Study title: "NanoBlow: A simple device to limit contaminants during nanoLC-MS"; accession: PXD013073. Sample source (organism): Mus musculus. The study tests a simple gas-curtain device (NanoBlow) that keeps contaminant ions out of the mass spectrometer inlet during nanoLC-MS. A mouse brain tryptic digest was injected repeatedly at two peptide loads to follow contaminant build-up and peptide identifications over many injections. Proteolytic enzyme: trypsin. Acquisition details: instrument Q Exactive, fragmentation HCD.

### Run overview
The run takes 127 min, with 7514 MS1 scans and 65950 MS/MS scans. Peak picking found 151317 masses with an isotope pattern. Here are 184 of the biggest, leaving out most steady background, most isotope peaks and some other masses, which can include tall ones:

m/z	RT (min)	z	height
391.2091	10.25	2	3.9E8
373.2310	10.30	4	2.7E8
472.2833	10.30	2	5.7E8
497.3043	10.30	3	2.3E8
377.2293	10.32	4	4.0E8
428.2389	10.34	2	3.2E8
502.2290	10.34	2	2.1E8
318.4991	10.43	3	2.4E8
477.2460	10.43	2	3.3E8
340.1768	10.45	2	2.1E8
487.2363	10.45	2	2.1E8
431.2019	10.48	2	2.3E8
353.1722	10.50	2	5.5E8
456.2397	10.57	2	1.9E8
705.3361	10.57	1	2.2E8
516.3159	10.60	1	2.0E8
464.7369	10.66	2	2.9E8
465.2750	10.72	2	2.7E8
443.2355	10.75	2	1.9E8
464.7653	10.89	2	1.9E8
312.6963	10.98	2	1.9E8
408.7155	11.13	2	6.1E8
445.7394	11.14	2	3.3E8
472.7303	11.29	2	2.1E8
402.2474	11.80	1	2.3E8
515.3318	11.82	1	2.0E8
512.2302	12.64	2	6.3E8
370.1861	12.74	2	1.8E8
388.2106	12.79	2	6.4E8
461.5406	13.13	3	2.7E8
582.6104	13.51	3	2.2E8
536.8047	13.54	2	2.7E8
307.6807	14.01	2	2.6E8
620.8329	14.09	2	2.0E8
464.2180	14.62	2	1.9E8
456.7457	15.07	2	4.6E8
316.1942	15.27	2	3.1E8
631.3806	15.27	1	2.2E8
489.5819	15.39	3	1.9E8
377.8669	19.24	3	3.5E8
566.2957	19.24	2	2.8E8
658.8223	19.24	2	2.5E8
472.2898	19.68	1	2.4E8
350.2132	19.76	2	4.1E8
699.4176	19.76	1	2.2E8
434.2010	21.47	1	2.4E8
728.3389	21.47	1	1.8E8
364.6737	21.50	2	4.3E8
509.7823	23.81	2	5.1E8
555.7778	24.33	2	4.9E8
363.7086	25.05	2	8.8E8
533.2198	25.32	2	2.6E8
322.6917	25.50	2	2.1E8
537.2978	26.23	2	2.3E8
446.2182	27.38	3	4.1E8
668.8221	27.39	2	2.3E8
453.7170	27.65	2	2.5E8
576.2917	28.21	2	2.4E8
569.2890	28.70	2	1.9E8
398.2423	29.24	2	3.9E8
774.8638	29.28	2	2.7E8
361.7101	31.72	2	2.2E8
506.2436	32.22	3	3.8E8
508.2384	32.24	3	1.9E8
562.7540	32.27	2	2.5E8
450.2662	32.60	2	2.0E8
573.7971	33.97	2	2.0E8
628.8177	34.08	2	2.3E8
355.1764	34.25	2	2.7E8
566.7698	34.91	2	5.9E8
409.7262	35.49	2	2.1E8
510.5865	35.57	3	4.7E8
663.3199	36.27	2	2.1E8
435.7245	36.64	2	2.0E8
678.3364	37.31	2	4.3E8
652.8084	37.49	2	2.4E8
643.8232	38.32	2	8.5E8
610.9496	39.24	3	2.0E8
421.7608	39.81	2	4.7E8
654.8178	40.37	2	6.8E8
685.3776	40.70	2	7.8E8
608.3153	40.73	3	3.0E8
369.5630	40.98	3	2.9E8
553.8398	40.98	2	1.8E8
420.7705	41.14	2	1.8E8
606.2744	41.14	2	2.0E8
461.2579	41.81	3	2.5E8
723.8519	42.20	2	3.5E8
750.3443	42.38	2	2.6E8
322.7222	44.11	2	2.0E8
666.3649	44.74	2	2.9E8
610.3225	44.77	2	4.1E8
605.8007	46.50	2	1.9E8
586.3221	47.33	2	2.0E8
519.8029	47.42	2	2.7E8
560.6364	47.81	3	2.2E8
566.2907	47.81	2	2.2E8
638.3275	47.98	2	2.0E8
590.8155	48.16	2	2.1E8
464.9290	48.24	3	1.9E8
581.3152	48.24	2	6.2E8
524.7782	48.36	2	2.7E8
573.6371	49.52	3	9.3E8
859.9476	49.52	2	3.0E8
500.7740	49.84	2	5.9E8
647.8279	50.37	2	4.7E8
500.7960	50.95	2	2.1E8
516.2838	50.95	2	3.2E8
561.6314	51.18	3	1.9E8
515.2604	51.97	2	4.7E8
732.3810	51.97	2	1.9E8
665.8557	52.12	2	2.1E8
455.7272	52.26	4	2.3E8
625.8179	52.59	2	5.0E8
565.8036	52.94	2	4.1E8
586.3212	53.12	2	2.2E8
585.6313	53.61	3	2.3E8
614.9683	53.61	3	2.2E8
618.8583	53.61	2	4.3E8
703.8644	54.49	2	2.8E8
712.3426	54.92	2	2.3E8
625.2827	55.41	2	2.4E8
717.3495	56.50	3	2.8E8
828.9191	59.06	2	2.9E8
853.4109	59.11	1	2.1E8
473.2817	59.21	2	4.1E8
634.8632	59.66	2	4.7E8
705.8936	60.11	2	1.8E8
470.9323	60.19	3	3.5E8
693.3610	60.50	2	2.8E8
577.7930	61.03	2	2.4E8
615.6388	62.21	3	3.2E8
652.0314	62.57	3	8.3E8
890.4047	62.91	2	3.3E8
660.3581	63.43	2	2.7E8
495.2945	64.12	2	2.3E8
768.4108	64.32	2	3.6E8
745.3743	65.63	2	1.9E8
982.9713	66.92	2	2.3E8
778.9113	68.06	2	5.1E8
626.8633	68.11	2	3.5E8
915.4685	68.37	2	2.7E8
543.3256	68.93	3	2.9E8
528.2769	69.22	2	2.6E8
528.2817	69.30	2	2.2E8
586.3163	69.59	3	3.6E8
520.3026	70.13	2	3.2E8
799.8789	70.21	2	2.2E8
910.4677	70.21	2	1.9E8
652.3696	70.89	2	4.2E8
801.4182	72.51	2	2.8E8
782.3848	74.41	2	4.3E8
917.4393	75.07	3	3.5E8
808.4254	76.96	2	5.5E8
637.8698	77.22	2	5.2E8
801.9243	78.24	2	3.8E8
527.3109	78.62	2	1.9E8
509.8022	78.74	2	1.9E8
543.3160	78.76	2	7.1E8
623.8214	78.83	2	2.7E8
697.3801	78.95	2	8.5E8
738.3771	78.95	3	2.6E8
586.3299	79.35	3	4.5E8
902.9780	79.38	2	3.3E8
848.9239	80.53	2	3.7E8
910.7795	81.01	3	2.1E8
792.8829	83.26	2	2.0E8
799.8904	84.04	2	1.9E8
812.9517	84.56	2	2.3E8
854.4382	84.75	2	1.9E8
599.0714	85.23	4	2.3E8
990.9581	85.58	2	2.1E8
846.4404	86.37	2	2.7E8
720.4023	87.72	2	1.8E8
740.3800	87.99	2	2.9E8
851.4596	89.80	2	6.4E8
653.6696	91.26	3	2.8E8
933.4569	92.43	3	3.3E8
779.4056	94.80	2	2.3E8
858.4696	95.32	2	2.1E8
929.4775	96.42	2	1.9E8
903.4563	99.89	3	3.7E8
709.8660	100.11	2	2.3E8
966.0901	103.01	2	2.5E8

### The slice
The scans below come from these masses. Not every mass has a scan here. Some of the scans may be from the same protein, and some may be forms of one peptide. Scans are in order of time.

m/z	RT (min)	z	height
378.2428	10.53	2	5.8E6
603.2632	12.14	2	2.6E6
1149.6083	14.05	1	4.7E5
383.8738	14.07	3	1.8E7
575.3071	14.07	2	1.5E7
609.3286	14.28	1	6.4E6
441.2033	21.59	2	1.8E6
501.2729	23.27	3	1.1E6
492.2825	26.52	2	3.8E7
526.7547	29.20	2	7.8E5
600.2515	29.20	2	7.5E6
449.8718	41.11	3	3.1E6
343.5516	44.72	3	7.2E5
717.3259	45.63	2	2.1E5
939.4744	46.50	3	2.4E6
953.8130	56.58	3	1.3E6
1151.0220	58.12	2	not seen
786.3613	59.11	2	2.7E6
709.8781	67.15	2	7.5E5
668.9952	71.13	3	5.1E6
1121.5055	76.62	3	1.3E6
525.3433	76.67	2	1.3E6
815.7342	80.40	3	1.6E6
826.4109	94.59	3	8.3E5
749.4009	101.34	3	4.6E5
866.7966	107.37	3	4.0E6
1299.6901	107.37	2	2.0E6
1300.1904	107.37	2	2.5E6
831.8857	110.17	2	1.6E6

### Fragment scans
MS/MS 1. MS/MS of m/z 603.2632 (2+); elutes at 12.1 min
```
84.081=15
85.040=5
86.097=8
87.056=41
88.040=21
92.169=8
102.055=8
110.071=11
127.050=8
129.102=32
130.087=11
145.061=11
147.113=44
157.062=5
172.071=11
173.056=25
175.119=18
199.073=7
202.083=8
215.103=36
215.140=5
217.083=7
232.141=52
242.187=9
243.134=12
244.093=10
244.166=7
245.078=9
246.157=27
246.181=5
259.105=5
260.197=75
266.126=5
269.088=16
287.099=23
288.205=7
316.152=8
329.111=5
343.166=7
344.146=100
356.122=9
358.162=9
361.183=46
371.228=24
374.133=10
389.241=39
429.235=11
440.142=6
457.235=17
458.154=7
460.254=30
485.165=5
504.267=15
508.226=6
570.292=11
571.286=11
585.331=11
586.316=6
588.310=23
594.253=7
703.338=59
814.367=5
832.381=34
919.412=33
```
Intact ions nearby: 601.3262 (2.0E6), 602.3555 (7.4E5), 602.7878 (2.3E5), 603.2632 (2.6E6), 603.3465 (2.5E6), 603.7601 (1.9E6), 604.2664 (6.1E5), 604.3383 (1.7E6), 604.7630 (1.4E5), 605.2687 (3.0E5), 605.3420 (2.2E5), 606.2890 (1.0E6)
Fragment annotation:
175.119 → y1
232.141 → y2
361.183 → y3
460.254 → y4
588.310 → y5
703.338 → y6
832.381 → y7
919.412 → y8
173.056 → b2
287.099 → b3
374.133 → b4
571.286 → y5-NH3
814.367 → y7-H2O
508.226 → y9-H2O^2+
269.088 → b3-H2O
356.122 → b4-H2O
485.165 → b5-H2O
88.040 → a1
145.061 → a2
259.105 → a3
594.253 → p-H2O^2+
172.071 → internal-GN
199.073 → internal-SE-H2O
202.083 → internal-NS
217.083 → internal-SE
244.093 → internal-DQ
245.078 → internal-ED
87.056 → imm N
102.055 → imm E
Proposed peptide: DGNSEDQVEGR
Certainty: 0.99
Source protein: Protein phosphatase 1 regulatory subunit 1B (Ppp1r1b, Q60829)

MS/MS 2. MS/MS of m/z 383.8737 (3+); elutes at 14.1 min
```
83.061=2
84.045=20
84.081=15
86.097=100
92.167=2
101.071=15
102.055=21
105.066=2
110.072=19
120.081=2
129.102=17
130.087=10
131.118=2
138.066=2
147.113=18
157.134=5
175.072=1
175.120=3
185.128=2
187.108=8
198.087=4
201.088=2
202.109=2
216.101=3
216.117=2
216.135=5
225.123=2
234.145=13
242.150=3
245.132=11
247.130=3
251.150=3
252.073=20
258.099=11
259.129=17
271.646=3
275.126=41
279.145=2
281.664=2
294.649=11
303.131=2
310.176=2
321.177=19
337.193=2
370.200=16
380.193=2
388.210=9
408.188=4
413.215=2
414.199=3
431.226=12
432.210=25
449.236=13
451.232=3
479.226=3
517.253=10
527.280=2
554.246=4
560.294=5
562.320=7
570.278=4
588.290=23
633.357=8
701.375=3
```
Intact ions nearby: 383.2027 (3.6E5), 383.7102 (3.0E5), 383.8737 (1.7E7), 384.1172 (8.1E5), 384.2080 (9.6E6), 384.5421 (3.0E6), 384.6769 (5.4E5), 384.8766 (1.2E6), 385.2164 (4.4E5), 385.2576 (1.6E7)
Fragment annotation:
147.113 → y1
234.145 → y2
321.177 → y3
449.236 → y4
225.123 → y4^2+
562.320 → y5
281.664 → y5^2+
633.357 → y6
275.126 → b2
138.066 → b2^2+
388.210 → b3
517.253 → b4
259.129 → b4^2+
588.290 → b5
294.649 → b5^2+
701.375 → b6
129.102 → y1-H2O
130.087 → y1-NH3
216.135 → y2-H2O
431.226 → y4-H2O
432.210 → y4-NH3
216.117 → y4-H2O^2+
370.200 → b3-H2O
570.278 → b5-H2O
247.130 → a2
560.294 → a5
157.134 → internal-AL-CO
175.072 → internal-SS
185.128 → internal-AL
201.088 → internal-EA
242.150 → internal-LQ
251.150 → internal-HL
303.131 → internal-QSS
380.193 → internal-HLE
451.232 → internal-HLEA
84.045 → imm E-H2O
84.081 → imm K-NH3
86.097 → imm L/I
101.071 → imm Q
102.055 → imm E
110.072 → imm H
Proposed peptide: HHLEALQSSK
Certainty: 0.99
Source protein: Amphiphysin (Amph, Q7TQF7)

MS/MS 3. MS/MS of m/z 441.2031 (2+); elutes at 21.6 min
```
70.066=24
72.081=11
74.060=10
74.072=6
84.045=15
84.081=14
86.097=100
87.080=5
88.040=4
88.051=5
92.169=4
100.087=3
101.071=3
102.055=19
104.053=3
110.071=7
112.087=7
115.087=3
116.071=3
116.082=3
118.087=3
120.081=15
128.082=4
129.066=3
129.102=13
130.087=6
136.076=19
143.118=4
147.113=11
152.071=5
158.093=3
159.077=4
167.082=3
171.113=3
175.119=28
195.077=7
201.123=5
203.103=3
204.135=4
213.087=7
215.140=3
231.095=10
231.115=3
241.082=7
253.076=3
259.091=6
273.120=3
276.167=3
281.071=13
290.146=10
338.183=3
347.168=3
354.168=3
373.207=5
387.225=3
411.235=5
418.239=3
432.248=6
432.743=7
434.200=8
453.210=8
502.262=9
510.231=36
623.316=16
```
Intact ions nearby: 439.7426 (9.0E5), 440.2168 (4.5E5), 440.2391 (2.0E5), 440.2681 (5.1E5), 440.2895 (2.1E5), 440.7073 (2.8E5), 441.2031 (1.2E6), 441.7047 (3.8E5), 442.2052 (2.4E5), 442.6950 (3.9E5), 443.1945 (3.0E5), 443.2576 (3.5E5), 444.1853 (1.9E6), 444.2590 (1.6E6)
Fragment annotation:
175.119 → y1
290.146 → y2
453.210 → y3
510.231 → y4
623.316 → y5
259.091 → b2
158.093 → y1-NH3
273.120 → y2-NH3
241.082 → b2-H2O
354.168 → b3-H2O
102.055 → a1
231.095 → a2
143.118 → internal-LG-CO
171.113 → internal-LG
84.045 → imm E-H2O
86.097 → imm L/I
88.040 → imm D
112.087 → imm R-NH3
136.076 → imm Y
Proposed peptide: EELGYDR
Certainty: 0.99
Source protein: Membrane protein MLC1 (Mlc1, Q8VHK5) (or a close relative)

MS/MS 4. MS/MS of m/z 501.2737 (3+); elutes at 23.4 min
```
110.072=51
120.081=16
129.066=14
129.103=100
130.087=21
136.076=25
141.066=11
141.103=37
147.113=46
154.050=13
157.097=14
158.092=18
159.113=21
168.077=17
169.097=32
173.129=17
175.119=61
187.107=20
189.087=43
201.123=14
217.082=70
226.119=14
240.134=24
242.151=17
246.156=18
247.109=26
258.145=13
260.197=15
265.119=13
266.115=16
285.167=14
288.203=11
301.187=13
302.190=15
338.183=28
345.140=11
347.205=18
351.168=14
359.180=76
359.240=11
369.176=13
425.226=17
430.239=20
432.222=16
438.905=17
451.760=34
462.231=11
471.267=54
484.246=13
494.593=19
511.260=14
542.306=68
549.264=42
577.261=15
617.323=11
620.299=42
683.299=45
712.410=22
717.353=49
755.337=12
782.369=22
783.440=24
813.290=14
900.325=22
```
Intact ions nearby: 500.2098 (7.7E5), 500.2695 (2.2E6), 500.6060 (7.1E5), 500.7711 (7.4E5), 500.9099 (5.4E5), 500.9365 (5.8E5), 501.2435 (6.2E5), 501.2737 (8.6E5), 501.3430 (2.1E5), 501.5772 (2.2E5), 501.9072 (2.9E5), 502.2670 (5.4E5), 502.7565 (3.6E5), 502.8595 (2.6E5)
Fragment annotation: nothing assigned
Proposed peptide: no peptide assigned
Part of the spectrum fits: SLHSEEVPASDTAR [z=3] - y1 175.119, b2 201.123, y2 246.156, b3 338.183, y3 347.205, y4 462.231, y5 549.264, y6 620.299, b6 683.299, y7 717.353, b7 782.369

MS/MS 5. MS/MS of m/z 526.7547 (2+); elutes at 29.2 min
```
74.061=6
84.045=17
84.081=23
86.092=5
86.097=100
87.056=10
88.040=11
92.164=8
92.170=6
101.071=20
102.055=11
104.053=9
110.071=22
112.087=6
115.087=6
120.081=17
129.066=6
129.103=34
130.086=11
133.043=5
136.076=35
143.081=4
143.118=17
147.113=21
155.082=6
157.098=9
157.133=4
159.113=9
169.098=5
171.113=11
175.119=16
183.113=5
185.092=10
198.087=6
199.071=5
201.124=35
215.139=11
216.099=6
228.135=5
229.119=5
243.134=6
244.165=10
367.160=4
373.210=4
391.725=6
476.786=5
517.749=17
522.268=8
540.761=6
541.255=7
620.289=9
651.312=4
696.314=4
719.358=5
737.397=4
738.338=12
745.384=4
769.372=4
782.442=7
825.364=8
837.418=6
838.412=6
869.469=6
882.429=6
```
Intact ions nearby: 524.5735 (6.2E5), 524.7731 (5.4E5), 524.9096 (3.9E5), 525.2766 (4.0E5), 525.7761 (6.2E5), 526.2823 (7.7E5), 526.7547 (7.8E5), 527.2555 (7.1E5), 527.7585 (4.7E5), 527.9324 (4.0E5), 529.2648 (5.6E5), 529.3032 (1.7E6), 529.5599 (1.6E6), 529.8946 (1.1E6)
Fragment annotation:
175.119 → y1
522.268 → y4
651.312 → y5
738.338 → y6
837.418 → y7
216.099 → b2
198.087 → b2-H2O
199.071 → b2-NH3
101.071 → a1
517.749 → p-H2O^2+
84.045 → imm E-H2O
102.055 → imm E
112.087 → imm R-NH3
120.081 → imm F
Proposed peptide: QSVSEFAER
Certainty: 0.99
Source protein: Nesprin-1 (Syne1, Q6ZWR6)

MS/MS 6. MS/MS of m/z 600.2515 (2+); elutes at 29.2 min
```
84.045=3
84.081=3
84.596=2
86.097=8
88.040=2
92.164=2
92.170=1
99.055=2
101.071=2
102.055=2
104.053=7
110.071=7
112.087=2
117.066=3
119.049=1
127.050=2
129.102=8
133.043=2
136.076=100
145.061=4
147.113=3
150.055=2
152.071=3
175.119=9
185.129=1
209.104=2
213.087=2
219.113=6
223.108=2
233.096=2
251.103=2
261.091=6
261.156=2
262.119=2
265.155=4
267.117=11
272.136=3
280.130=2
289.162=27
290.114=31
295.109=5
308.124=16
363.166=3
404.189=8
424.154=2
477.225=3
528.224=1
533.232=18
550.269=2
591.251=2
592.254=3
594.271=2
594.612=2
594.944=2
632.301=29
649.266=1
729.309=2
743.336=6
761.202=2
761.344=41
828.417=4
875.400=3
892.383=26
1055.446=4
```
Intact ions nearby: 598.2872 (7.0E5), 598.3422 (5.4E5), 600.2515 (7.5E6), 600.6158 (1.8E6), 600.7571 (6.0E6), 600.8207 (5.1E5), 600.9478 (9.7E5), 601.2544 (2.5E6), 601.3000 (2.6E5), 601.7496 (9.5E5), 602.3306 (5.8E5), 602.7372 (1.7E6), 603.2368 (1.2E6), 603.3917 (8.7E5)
Fragment annotation:
175.119 → y1
289.162 → y2
404.189 → y3
533.232 → y4
632.301 → y5
761.344 → y6
892.383 → y7
1055.446 → y8
528.224 → y8^2+
145.061 → b2
308.124 → b3
272.136 → y2-NH3
743.336 → y6-H2O
127.050 → b2-H2O
290.114 → b3-H2O
649.266 → b6-H2O
117.066 → a2
280.130 → a3
591.251 → p-H2O^2+
223.108 → internal-SY-CO
233.096 → internal-ME-CO
251.103 → internal-SY
261.091 → internal-ME
267.117 → internal-YM-CO
295.109 → internal-YM
424.154 → internal-YME
84.045 → imm E-H2O
88.040 → imm D
102.055 → imm E
104.053 → imm M
112.087 → imm R-NH3
136.076 → imm Y
Proposed peptide: GSYMEVEDNR
Certainty: 0.99
Source protein: Aquaporin-4 (Aqp4, P55088)

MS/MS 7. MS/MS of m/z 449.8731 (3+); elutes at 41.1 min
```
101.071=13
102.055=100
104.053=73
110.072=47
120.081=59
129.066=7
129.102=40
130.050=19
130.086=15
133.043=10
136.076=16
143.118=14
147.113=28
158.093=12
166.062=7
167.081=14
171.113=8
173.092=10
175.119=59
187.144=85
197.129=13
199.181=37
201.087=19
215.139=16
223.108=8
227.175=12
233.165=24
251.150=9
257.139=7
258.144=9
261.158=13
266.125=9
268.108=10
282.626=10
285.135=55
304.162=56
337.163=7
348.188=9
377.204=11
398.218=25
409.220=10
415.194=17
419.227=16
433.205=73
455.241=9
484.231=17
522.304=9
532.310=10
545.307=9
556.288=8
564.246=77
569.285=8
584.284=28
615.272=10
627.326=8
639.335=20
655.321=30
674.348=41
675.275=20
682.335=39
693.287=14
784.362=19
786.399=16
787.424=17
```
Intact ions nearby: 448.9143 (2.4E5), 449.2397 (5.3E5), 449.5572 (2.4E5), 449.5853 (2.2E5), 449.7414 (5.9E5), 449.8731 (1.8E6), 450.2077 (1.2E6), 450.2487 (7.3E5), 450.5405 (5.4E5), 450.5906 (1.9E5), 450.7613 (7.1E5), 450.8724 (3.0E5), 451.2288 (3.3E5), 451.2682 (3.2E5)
Fragment annotation:
175.119 → y1
304.162 → y2
433.205 → y3
564.246 → y4
282.626 → y4^2+
693.287 → y5
285.135 → b2
398.218 → b3
455.241 → b4
584.284 → b5
655.321 → b6
784.362 → b7
158.093 → y1-NH3
415.194 → y3-H2O
675.275 → y5-H2O
257.139 → a2
556.288 → a5
627.326 → a6
143.118 → internal-LG-CO
171.113 → internal-LG
173.092 → internal-EA-CO
201.087 → internal-EA
251.150 → internal-HL
102.055 → imm E
104.053 → imm M
110.072 → imm H
120.081 → imm F
Proposed peptide: FHLGEAEMEER
Certainty: 0.99
Source protein: LanC-like protein 2 (Lancl2, Q9JJK2)

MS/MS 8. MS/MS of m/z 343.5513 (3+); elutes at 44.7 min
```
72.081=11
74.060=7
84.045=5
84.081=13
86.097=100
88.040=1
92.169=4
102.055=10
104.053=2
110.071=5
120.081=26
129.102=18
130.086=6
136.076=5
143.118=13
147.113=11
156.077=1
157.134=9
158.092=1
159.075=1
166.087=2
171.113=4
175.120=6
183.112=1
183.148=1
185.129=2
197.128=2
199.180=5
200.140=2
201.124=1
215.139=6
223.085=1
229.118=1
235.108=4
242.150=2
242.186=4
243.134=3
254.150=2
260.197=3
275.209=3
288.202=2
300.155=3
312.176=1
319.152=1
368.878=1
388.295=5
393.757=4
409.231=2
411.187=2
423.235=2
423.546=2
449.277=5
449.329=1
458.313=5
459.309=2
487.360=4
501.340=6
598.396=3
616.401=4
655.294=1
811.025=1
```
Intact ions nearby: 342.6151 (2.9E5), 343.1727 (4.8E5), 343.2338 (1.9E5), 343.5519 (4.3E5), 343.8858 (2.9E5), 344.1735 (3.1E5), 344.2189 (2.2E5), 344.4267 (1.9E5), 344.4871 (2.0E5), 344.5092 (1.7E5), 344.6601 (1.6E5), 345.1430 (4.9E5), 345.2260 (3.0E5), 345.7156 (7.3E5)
Fragment annotation:
147.113 → y1
74.060 → y1^2+
275.209 → y2
388.295 → y3
487.360 → y4
616.401 → y5
393.757 → y7^2+
243.134 → b2
300.155 → b3
129.102 → y1-H2O
130.086 → y1-NH3
598.396 → y5-H2O
449.277 → y8-H2O^2+
215.139 → a2
143.118 → internal-GL-CO
171.113 → internal-GL
201.124 → internal-EV-CO
229.118 → internal-EV
242.186 → internal-LK
72.081 → imm V
84.045 → imm E-H2O
84.081 → imm K-NH3
86.097 → imm L/I
102.055 → imm E
Proposed peptide: IEGLEVLKK
Certainty: 0.99
Source protein: Protein phosphatase 1 regulatory subunit 7 (Ppp1r7, Q3UM45)

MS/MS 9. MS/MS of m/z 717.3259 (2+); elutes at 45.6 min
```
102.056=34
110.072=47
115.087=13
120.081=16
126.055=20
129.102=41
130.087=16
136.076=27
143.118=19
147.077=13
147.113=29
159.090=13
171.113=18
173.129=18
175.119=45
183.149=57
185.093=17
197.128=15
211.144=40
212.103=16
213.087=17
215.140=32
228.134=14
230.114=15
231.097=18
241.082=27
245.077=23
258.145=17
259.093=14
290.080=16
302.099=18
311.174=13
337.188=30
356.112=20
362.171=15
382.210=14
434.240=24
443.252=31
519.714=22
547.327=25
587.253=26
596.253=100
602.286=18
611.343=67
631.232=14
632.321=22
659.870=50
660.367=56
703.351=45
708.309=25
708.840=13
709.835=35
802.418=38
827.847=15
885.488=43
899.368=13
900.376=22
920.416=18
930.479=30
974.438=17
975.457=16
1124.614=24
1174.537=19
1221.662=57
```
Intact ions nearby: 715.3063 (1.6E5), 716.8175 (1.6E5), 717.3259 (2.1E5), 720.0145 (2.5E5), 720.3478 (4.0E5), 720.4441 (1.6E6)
Fragment annotation:
175.119 → y1
632.321 → y5
703.351 → y6
802.418 → y7
930.479 → y9
1174.537 → y11
259.093 → b2
631.232 → b6
241.082 → b2-H2O
356.112 → b3-H2O
102.056 → a1
231.097 → a2
708.309 → p-NH3^2+
228.134 → internal-GAV
302.099 → internal-DEG
159.090 → imm W
Proposed peptide: EEDEGAVAEAAWR as its M+1 isotope
Certainty: 0.99
Source protein: Calcium uptake protein 3, mitochondrial (Micu3, Q9CTY5)

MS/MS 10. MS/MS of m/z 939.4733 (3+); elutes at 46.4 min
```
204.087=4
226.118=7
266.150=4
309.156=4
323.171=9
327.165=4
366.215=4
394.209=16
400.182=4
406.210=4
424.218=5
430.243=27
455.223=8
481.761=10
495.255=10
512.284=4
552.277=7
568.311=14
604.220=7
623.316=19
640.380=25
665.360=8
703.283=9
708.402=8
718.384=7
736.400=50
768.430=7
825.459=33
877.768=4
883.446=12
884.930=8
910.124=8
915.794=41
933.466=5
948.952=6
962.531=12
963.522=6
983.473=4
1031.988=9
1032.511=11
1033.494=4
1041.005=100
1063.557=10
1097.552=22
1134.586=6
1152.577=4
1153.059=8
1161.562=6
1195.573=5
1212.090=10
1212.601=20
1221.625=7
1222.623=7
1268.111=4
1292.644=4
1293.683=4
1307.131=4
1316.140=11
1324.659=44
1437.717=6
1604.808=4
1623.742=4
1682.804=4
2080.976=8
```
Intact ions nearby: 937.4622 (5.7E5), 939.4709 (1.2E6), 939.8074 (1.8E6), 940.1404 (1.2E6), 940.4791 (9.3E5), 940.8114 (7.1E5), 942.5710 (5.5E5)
Fragment annotation:
430.243 → y4
640.380 → y6
768.430 → y8
825.459 → y9
962.531 → y10
481.761 → y10^2+
1063.557 → y11
1134.586 → y12
1221.625 → y13
884.930 → y20^2+
948.952 → y22^2+
2080.976 → y24
1041.005 → y24^2+
1097.552 → y25^2+
1161.562 → y26^2+
1212.090 → y27^2+
1324.659 → y29^2+
883.446 → y29^3+
915.794 → y30^3+
266.150 → b3
394.209 → b4
495.255 → b5
623.316 → b6
736.400 → b7
1222.623 → b13
1437.717 → b16
1682.804 → b19
983.473 → y23-H2O^2+
1031.988 → y24-H2O^2+
1032.511 → y24-NH3^2+
1152.577 → y26-H2O^2+
1153.059 → y26-NH3^2+
1316.140 → y29-NH3^2+
718.384 → b7-H2O
366.215 → a4
708.402 → a7
933.466 → p-H2O^3+
226.118 → internal-PQ
309.156 → internal-PQT-H2O
323.171 → internal-PPQ
327.165 → internal-PQT
400.182 → internal-PSGAS
424.218 → internal-PPQT
455.223 → internal-PQTQ
552.277 → internal-PPQTQ
568.311 → internal-PQTQL
665.360 → internal-PPQTQL
1212.601 → y27^2+ iso1
Proposed peptide: APPQTQLPSGASSGTGSASATHGGAPLPGTR
Certainty: 0.99
Source protein: Large proline-rich protein BAG6 (Bag6, Q9Z1R2)

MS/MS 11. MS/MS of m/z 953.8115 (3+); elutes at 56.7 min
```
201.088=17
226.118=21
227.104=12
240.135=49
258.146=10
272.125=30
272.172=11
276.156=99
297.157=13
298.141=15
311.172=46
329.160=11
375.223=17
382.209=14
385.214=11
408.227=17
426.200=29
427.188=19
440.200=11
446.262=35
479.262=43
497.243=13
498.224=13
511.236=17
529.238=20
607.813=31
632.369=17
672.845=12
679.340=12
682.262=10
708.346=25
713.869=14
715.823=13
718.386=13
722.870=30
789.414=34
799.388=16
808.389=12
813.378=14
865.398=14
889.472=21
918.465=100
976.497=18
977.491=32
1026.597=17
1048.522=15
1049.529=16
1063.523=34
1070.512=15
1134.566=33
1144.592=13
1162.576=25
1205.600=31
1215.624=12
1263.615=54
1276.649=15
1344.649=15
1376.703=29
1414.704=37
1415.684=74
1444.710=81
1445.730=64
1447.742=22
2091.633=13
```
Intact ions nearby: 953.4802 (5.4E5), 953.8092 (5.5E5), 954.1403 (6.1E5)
Fragment annotation:
276.156 → y2
375.223 → y3
446.262 → y4
632.369 → y6
889.472 → y8
976.497 → y9
1063.523 → y10
1134.566 → y11
1205.600 → y12
1276.649 → y13
1444.710 → y15
722.870 → y15^2+
240.135 → b3
408.227 → b5
479.262 → b6
718.386 → b9
789.414 → b10
918.465 → b11
1215.624 → b14
1344.649 → b15
1415.684 → b16
258.146 → y2-H2O
713.869 → y15-H2O^2+
201.088 → internal-AE
227.104 → internal-EP
272.125 → internal-AAE
298.141 → internal-AEP
311.172 → internal-APAA
382.209 → internal-PAAAA
498.224 → internal-PQ(+0.98)AEA
Proposed peptide: APAPAAPAAAEPQ(+0.98)AEAPAAAASSEQSVAVKE
Certainty: 0.75
Next best: APAPAAPAAAEPQAEAPAAAASSEQSVAVKE as its M+1 isotope (confidence 0.15)
The extra dalton could be deamidation or an isotope peak.
Source protein: Brain acid soluble protein 1 (Basp1, Q91XV3)

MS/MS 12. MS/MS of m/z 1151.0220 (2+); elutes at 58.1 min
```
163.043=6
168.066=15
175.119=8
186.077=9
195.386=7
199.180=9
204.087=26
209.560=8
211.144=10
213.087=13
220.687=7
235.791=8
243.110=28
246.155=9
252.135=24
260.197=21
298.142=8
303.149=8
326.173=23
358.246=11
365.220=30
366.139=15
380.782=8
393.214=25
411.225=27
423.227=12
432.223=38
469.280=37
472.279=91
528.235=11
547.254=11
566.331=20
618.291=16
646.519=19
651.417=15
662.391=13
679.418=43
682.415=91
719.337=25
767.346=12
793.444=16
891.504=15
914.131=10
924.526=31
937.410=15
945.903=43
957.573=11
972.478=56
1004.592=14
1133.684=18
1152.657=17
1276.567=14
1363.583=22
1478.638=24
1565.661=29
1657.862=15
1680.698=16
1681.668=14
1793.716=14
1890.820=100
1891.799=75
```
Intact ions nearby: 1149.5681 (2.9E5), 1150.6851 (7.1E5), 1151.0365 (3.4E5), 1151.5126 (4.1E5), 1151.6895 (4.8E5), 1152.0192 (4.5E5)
Fragment annotation:
175.119 → y1
246.155 → y2
432.223 → y4
547.254 → y5
618.291 → y6
719.337 → y7
972.478 → y10
1276.567 → y13
1363.583 → y14
1478.638 → y15
1565.661 → y16
1680.698 → y17
1890.820 → y19
945.903 → y19^2+
298.142 → b3
411.225 → b4
937.410 → y19-NH3^2+
393.214 → b4-H2O
326.173 → internal-PLD
528.235 → internal-PLDSD
Proposed peptide: EPALPLDSDSGSC(+57.02)PGVTAN(+0.98)GEAR
Certainty: 0.99
Source protein: Rho guanine nucleotide exchange factor 2 (Arhgef2, Q60875)

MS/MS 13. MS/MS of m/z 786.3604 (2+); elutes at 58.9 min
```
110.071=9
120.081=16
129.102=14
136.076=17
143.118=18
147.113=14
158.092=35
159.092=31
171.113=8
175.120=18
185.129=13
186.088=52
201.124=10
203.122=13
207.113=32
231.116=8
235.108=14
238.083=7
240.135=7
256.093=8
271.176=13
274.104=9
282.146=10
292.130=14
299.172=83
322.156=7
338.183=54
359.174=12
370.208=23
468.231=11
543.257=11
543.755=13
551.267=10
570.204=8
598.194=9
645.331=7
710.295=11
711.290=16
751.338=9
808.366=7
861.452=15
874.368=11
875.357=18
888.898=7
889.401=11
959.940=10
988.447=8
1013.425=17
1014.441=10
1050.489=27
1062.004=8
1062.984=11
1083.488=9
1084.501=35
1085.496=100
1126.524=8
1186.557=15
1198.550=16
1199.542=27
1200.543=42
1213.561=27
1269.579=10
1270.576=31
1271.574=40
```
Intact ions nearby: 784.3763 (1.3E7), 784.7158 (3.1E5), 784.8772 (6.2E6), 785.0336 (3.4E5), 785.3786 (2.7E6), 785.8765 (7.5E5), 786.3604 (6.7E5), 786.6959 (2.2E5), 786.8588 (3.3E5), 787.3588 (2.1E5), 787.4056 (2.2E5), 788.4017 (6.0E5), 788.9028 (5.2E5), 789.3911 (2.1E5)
Fragment annotation:
175.120 → y1
751.338 → y6
1013.425 → y8
1126.524 → y9
1213.561 → y10
231.116 → b2
359.174 → b3
1050.489 → b9
158.092 → y1-NH3
203.122 → a2
120.081 → imm F
Proposed peptide: MVQSIDFQTEMSR
Certainty: 0.99
Source protein: Nesprin-1 (Syne1, Q6ZWR6)

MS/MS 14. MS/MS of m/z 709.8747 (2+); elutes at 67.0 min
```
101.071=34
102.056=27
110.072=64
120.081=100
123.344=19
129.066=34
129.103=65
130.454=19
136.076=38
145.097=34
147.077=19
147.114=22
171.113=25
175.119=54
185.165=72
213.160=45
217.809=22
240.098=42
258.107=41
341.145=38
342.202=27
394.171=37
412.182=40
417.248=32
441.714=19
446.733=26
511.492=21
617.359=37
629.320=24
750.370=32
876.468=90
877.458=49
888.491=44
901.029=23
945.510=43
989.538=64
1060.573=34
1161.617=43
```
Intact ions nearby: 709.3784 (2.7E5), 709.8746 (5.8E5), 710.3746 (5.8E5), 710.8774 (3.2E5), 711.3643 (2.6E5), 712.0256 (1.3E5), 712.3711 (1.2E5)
Fragment annotation:
175.119 → y1
417.248 → y3
617.359 → y5
876.468 → y7
989.538 → y8
1060.573 → y9
1161.617 → y10
258.107 → b2
240.098 → b2-H2O
341.145 → b3-H2O
412.182 → b4-H2O
102.056 → a1
101.071 → imm Q
Proposed peptide: EQTALC(+57.02)VSILER
Certainty: 0.99
Source protein: 26S proteasome non-ATPase regulatory subunit 5 (Psmd5, Q8BJY1)

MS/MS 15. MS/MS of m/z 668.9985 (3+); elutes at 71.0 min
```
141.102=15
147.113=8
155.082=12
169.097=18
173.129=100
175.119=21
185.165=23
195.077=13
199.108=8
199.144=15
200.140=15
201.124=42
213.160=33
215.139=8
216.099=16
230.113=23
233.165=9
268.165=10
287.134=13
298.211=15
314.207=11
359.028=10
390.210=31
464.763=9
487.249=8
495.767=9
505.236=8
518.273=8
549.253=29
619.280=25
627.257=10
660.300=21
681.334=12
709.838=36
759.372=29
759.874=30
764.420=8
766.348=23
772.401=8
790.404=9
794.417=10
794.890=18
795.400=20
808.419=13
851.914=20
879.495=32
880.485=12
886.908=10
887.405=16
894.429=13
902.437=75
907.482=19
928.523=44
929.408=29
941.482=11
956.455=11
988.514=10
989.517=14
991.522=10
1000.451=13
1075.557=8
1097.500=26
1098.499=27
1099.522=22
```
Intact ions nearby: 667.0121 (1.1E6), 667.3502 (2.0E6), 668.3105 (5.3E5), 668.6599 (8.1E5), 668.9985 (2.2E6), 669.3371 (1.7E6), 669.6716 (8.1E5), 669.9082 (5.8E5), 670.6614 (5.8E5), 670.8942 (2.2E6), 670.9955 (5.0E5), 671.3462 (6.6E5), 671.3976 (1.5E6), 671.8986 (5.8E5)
Fragment annotation:
175.119 → y1
956.455 → y7
660.300 → y10^2+
709.838 → y11^2+
794.890 → y13^2+
902.437 → y15^2+
201.124 → b2
287.134 → y2-NH3
173.129 → a2
Proposed peptide: TVQSGLVSFELC(+57.02)EHLER as its M+1 isotope
Certainty: 0.70
Source protein: Death domain containing 1 (Dthd1, A0A571BG01), if the peptide is right

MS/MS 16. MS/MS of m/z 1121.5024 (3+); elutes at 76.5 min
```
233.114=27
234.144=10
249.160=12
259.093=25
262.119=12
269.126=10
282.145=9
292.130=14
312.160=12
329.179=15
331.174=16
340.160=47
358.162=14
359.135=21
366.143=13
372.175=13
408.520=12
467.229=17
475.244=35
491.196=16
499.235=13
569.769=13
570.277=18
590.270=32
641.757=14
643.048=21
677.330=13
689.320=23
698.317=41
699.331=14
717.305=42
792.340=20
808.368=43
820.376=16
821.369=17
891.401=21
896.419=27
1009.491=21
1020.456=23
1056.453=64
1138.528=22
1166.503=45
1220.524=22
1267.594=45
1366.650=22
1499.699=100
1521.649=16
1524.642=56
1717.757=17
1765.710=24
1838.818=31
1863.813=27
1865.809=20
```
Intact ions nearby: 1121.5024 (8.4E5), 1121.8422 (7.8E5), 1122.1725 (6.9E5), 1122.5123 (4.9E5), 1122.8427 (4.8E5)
Fragment annotation:
233.114 → y2
491.196 → y4
1499.699 → y16
1838.818 → y21
677.330 → b7
808.368 → b8
1166.503 → b12
1524.642 → b16
1863.813 → b21
1717.757 → b19-H2O
249.160 → a2
262.119 → internal-GGF
269.126 → internal-PGGG
282.145 → internal-PPS
340.160 → internal-PGGGA
358.162 → internal-EEV
372.175 → internal-IEE
467.229 → internal-PPSGGA
570.277 → internal-PTIEE
Proposed peptide: LYQSAGGMPGGM(+15.99)PGGFPGGGAPPSGGASSGPTIEEVD
Certainty: 0.30
Next best: LYQSAGGMP(+15.99)GGMPGGFPGGGAPPSGGASSGPTIEEVD (confidence 0.10)
The doubt is over which residue is modified.
Source protein: Heat shock cognate 71 kDa protein (Hspa8, P63017), if the peptide is right

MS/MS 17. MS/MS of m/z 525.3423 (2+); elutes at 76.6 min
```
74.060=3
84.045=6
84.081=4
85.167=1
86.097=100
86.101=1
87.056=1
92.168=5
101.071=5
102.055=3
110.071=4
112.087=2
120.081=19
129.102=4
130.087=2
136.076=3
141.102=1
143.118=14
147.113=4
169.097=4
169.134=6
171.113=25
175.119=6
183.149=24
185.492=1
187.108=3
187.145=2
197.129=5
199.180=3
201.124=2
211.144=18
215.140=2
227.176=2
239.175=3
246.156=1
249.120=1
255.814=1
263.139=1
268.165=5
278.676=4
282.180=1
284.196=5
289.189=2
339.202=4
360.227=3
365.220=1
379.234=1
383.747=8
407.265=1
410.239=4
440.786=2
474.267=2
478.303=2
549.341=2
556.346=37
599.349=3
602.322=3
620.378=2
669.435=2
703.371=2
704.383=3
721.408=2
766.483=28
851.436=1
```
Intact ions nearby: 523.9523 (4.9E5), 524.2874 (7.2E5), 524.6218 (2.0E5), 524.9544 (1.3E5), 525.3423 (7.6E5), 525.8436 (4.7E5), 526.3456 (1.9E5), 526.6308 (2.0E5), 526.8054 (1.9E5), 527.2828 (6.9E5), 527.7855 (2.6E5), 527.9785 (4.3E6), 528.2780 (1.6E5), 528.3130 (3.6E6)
Fragment annotation:
147.113 → y1
289.189 → y3
360.227 → y4
556.346 → y6
278.676 → y6^2+
669.435 → y7
766.483 → y8
383.747 → y8^2+
171.113 → b2
284.196 → b3
129.102 → y1-H2O
130.087 → y1-NH3
201.124 → y2-NH3
143.118 → a2
183.149 → internal-LP-CO
199.180 → internal-LL-CO
211.144 → internal-LP
227.176 → internal-LL
268.165 → internal-PVA
339.202 → internal-PVAA
407.265 → internal-PIPV
410.239 → internal-PVAAA
549.341 → internal-PIPVAA
84.081 → imm K-NH3
86.097 → imm L/I
Proposed peptide: GLLPIPVAAAK
Certainty: 0.99
Source protein: Calcium uptake protein 3, mitochondrial (Micu3, Q9CTY5)
Probable second peptide in the scan: VPPAINQFTQALDR [z=3] - y1 175.119, b2 197.129, b4 365.220, y4 474.267, b5 478.303, y5 602.322, y6 703.371

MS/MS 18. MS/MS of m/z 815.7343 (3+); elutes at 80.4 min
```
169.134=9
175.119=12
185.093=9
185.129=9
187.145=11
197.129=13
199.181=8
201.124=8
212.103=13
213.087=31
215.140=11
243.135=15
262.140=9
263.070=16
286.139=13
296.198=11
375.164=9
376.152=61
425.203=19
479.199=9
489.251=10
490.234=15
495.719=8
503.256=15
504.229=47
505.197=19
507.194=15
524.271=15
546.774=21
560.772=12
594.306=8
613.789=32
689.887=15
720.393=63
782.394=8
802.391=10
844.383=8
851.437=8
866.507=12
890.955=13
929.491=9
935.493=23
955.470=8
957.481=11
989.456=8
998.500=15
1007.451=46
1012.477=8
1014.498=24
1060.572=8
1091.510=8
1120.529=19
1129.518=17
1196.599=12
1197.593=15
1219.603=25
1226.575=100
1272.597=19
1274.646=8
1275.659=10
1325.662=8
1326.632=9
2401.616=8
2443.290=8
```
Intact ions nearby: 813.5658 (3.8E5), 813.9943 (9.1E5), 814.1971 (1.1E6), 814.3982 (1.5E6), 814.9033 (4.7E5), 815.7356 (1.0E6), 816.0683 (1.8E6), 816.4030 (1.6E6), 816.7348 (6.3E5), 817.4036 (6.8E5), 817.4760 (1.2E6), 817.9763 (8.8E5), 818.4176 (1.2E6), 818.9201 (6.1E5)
Fragment annotation:
262.140 → y2
425.203 → y3
524.271 → y4
720.393 → y6
851.437 → y7
1014.498 → y8
1129.518 → y9
1226.575 → y10
613.789 → y10^2+
263.070 → b2
376.152 → b3
505.197 → b4
844.383 → b7
1007.451 → b8
504.229 → b8^2+
1120.529 → b9
560.772 → b9^2+
1219.603 → b10
495.719 → b8-NH3^2+
169.134 → internal-VP-CO
185.093 → internal-PD-CO
197.129 → internal-VP
212.103 → internal-PN
213.087 → internal-PD
215.140 → internal-LE-CO
243.135 → internal-LE
296.198 → internal-PVV
375.164 → internal-PNY
507.194 → internal-PDYM
Proposed peptide: M(+15.99)DLEKPNYIVPDYMPVVYDK
Certainty: 0.99
Source protein: Cytoplasmic dynein 1 heavy chain 1 (Dync1h1, Q9JHU4)

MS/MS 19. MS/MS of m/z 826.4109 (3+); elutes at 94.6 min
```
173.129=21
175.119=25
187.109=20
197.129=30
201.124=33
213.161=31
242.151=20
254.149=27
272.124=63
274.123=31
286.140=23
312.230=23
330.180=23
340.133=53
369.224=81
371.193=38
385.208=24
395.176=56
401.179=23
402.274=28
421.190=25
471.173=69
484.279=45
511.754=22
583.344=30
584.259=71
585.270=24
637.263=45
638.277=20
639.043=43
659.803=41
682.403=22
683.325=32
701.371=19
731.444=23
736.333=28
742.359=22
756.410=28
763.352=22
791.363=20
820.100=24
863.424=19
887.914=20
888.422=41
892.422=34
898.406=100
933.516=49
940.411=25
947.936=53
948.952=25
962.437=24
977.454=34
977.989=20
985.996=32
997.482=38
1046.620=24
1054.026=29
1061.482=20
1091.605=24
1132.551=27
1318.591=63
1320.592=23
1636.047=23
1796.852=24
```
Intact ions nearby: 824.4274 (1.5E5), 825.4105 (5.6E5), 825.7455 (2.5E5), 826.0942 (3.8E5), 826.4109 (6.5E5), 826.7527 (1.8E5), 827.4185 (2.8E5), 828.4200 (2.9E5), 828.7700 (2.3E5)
Fragment annotation:
402.274 → y4
898.406 → y17^2+
947.936 → y18^2+
997.482 → y19^2+
1054.026 → y20^2+
272.124 → b3
371.193 → b4
484.279 → b5
583.344 → b6
682.403 → b7
312.230 → internal-VVL
Proposed peptide: GDVVLVVPSDSEADQDAGWLVGVK plus a sodium ion in place of a proton (+21.982 Da), site not determined
Certainty: 0.40
Source protein: Amphiphysin (Amph, Q7TQF7), if the peptide is right

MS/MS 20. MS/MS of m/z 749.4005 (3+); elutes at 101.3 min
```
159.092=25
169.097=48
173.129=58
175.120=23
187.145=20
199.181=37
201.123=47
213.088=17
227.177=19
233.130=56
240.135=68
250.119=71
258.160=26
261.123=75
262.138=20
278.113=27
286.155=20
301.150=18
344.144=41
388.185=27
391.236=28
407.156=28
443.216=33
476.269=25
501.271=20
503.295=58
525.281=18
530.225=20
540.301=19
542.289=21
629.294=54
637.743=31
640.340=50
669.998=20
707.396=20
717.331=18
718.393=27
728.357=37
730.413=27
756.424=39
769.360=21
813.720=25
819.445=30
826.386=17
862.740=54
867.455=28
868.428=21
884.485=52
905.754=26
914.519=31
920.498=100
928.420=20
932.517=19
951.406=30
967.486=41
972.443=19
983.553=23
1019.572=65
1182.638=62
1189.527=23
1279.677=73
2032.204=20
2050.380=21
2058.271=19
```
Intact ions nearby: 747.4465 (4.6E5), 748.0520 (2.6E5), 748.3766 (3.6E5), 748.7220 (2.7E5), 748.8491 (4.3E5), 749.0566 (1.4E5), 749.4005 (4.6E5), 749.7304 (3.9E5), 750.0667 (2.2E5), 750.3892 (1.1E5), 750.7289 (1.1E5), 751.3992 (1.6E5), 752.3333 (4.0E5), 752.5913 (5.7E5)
Fragment annotation:
262.138 → y2
476.269 → y4
718.393 → y6
819.445 → y7
920.498 → y8
1019.572 → y9
1182.638 → y10
1279.677 → y11
640.340 → y11^2+
286.155 → b2
530.225 → b4
629.294 → b5
728.357 → b6
967.486 → b9
501.271 → y9-H2O^2+
258.160 → a2
240.135 → internal-PAA
344.144 → internal-VDE
443.216 → internal-VDEV
159.092 → imm W
Proposed peptide: WVDEVVPAAPYVTTLETLDK
Certainty: 0.99
Source protein: Ethanolamine-phosphate cytidylyltransferase (Pcyt2, Q922E4)

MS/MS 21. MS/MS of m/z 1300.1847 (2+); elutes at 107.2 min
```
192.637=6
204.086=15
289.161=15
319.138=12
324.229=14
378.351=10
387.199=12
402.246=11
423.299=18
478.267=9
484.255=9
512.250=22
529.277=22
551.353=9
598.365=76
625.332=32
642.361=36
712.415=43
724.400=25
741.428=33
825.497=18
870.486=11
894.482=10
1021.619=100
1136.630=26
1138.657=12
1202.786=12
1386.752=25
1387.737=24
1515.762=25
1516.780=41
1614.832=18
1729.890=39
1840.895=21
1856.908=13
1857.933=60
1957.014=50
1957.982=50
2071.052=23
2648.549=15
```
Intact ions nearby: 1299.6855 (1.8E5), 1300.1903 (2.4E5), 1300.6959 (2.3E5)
Fragment annotation:
289.161 → y2
402.246 → y3
598.365 → y5
712.415 → y6
825.497 → y7
1021.619 → y9
1136.630 → y10
1386.752 → y12
1515.762 → y13
1614.832 → y14
1729.890 → y15
1857.933 → y16
1957.014 → y17
319.138 → b3
529.277 → b5
642.361 → b6
741.428 → b7
1840.895 → y16-NH3
512.250 → b5-NH3
625.332 → b6-NH3
724.400 → b7-NH3
324.229 → internal-PLL
423.299 → internal-PLLV
551.353 → internal-PLLVQ
Proposed peptide: FGNPLLVQDVESYDPVLNPVLNR as its M+1 isotope
Certainty: 0.85
Source protein: Cytoplasmic dynein 1 heavy chain 1 (Dync1h1, Q9JHU4)

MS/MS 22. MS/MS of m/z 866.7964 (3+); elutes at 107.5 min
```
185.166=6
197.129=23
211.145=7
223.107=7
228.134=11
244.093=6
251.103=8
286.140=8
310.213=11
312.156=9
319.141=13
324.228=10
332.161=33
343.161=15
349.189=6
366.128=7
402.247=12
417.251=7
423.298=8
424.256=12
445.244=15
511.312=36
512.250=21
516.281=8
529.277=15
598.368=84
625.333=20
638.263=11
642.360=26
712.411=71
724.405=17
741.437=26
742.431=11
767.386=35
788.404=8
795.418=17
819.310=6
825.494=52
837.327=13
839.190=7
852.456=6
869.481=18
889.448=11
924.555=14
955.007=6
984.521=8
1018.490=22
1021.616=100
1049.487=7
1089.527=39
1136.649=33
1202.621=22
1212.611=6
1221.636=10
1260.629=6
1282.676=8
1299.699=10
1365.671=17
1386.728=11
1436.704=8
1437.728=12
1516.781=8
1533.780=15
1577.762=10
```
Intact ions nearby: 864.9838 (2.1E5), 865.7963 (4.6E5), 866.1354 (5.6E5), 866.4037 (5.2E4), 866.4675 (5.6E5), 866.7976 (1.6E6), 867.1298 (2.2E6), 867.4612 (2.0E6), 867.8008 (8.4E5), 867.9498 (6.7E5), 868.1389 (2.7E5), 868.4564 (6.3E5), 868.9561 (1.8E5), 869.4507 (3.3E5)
Fragment annotation:
402.247 → y3
598.368 → y5
712.411 → y6
825.494 → y7
924.555 → y8
1021.616 → y9
511.312 → y9^2+
1136.649 → y10
1299.699 → y11
1386.728 → y12
319.141 → b3
529.277 → b5
642.360 → b6
741.437 → b7
869.481 → b8
984.521 → b9
1212.611 → b11
1577.762 → b14
1282.676 → y11-NH3
512.250 → b5-NH3
625.333 → b6-NH3
724.405 → b7-NH3
852.456 → b8-NH3
197.129 → internal-PV
211.145 → internal-PL
223.107 → internal-SY-CO
228.134 → internal-VQ
244.093 → internal-QD
251.103 → internal-SY
310.213 → internal-PVL
312.156 → internal-DPV
324.228 → internal-PLL
343.161 → internal-VQD
366.128 → internal-SYD
423.298 → internal-PLLV
424.256 → internal-PVLN
Proposed peptide: FGNPLLVQDVESYDPVLNPVLNR
Certainty: 0.99
Source protein: Cytoplasmic dynein 1 heavy chain 1 (Dync1h1, Q9JHU4)
Probable second peptide in the scan: SIPAYLAETLYYAMK [z=2] - y3 349.189, y6 788.404, y7 889.448, y8 1018.490, y9 1089.527, y10 1202.621, y11 1365.671

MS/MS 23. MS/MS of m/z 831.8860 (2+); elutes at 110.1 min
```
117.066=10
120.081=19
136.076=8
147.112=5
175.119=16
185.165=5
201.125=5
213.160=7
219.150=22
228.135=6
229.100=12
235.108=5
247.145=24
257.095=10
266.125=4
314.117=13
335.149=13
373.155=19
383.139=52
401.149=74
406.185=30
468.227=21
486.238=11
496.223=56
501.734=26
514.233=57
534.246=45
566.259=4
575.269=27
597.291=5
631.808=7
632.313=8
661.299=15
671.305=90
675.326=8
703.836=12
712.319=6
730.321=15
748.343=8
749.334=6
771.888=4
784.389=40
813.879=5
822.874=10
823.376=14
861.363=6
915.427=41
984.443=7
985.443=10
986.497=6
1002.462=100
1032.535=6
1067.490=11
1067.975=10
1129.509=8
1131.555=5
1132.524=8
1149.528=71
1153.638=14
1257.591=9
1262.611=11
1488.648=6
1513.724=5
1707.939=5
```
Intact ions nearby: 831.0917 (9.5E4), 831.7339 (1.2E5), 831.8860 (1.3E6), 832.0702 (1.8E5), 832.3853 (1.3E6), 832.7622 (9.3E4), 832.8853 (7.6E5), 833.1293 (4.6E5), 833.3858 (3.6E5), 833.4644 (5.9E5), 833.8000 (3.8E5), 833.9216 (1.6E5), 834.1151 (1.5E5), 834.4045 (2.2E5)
Fragment annotation:
175.119 → y1
335.149 → y2
406.185 → y3
534.246 → y4
671.305 → y5
784.389 → y6
915.427 → y7
1002.462 → y8
501.734 → y8^2+
1149.528 → y9
575.269 → y9^2+
1262.611 → y10
631.808 → y10^2+
675.326 → y11^2+
703.836 → y12^2+
257.095 → b2
314.117 → b3
401.149 → b4
514.233 → b5
661.299 → b6
1129.509 → b10
1488.648 → b13
984.443 → y8-H2O
985.443 → y8-NH3
566.259 → y9-H2O^2+
383.139 → b4-H2O
496.223 → b5-H2O
730.321 → b7-H2O
861.363 → b8-H2O
229.100 → a2
373.155 → a4
486.238 → a5
822.874 → p-H2O^2+
201.125 → internal-SL
235.108 → internal-FS
266.125 → internal-HQ
120.081 → imm F
632.313 → y10^2+ iso1
823.376 → p-H2O^2+ iso1
Proposed peptide: C(+39.99)LGSLFSMLHQAC(+57.02)R
Certainty: 0.75
Source protein: Cytoplasmic dynein 1 heavy chain 1 (Dync1h1, Q9JHU4), if the peptide is right

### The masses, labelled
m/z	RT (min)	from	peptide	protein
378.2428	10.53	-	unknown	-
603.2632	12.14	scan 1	DGNSEDQVEGR	Ppp1r1b
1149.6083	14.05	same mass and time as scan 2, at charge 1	HHLEALQSSK	Amph
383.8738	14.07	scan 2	HHLEALQSSK	Amph
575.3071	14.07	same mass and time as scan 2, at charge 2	HHLEALQSSK	Amph
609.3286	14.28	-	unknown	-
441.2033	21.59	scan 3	EELGYDR	Mlc1 (or a close relative)
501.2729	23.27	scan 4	unknown	-
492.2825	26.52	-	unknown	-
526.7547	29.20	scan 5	QSVSEFAER	Syne1
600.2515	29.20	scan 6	GSYMEVEDNR	Aqp4
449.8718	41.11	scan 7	FHLGEAEMEER	Lancl2
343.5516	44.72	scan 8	IEGLEVLKK	Ppp1r7
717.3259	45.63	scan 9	EEDEGAVAEAAWR as its M+1 isotope	Micu3
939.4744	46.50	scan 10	APPQTQLPSGASSGTGSASATHGGAPLPGTR	Bag6
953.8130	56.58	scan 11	APAPAAPAAAEPQ(+0.98)AEAPAAAASSEQSVAVKE (uncertain)	Basp1
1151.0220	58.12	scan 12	EPALPLDSDSGSC(+57.02)PGVTAN(+0.98)GEAR	Arhgef2
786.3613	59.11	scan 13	MVQSIDFQTEMSR	Syne1
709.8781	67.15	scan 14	EQTALC(+57.02)VSILER	Psmd5
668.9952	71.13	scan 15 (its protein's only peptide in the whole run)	TVQSGLVSFELC(+57.02)EHLER as its M+1 isotope (uncertain)	Dthd1, if the peptide is right (rests on one peptide)
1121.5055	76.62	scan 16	LYQSAGGMPGGM(+15.99)PGGFPGGGAPPSGGASSGPTIEEVD (only a guess)	Hspa8, if the peptide is right
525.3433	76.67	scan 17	GLLPIPVAAAK	Micu3
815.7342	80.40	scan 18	M(+15.99)DLEKPNYIVPDYMPVVYDK	Dync1h1
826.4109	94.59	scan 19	GDVVLVVPSDSEADQDAGWLVGVK with a sodium ion in place of a proton (+21.982 Da); the site is not settled (only a guess)	Amph, if the peptide is right
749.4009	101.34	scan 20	WVDEVVPAAPYVTTLETLDK	Pcyt2
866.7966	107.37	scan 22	FGNPLLVQDVESYDPVLNPVLNR	Dync1h1
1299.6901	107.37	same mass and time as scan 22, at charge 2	FGNPLLVQDVESYDPVLNPVLNR	Dync1h1
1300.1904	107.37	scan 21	FGNPLLVQDVESYDPVLNPVLNR as its M+1 isotope	Dync1h1
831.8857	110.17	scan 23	C(+39.99)LGSLFSMLHQAC(+57.02)R (uncertain)	Dync1h1, if the peptide is right

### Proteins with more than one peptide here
- Scans 5 and 13: 2 peptides of Nesprin-1 (Syne1, Q6ZWR6). These scans cover residues 1564-1572 and 4881-4893 of its 8799 residues.
- Scans 9 and 17: 2 peptides of Calcium uptake protein 3, mitochondrial (Micu3, Q9CTY5). These scans cover residues 47-59 and 108-118 of its 523 residues.
- Scans 18, 21 and 22: 2 peptides of Cytoplasmic dynein 1 heavy chain 1 (Dync1h1, Q9JHU4). These scans cover residues 3111-3130 and 3627-3649 of its 4644 residues. Scan 23 may belong here too.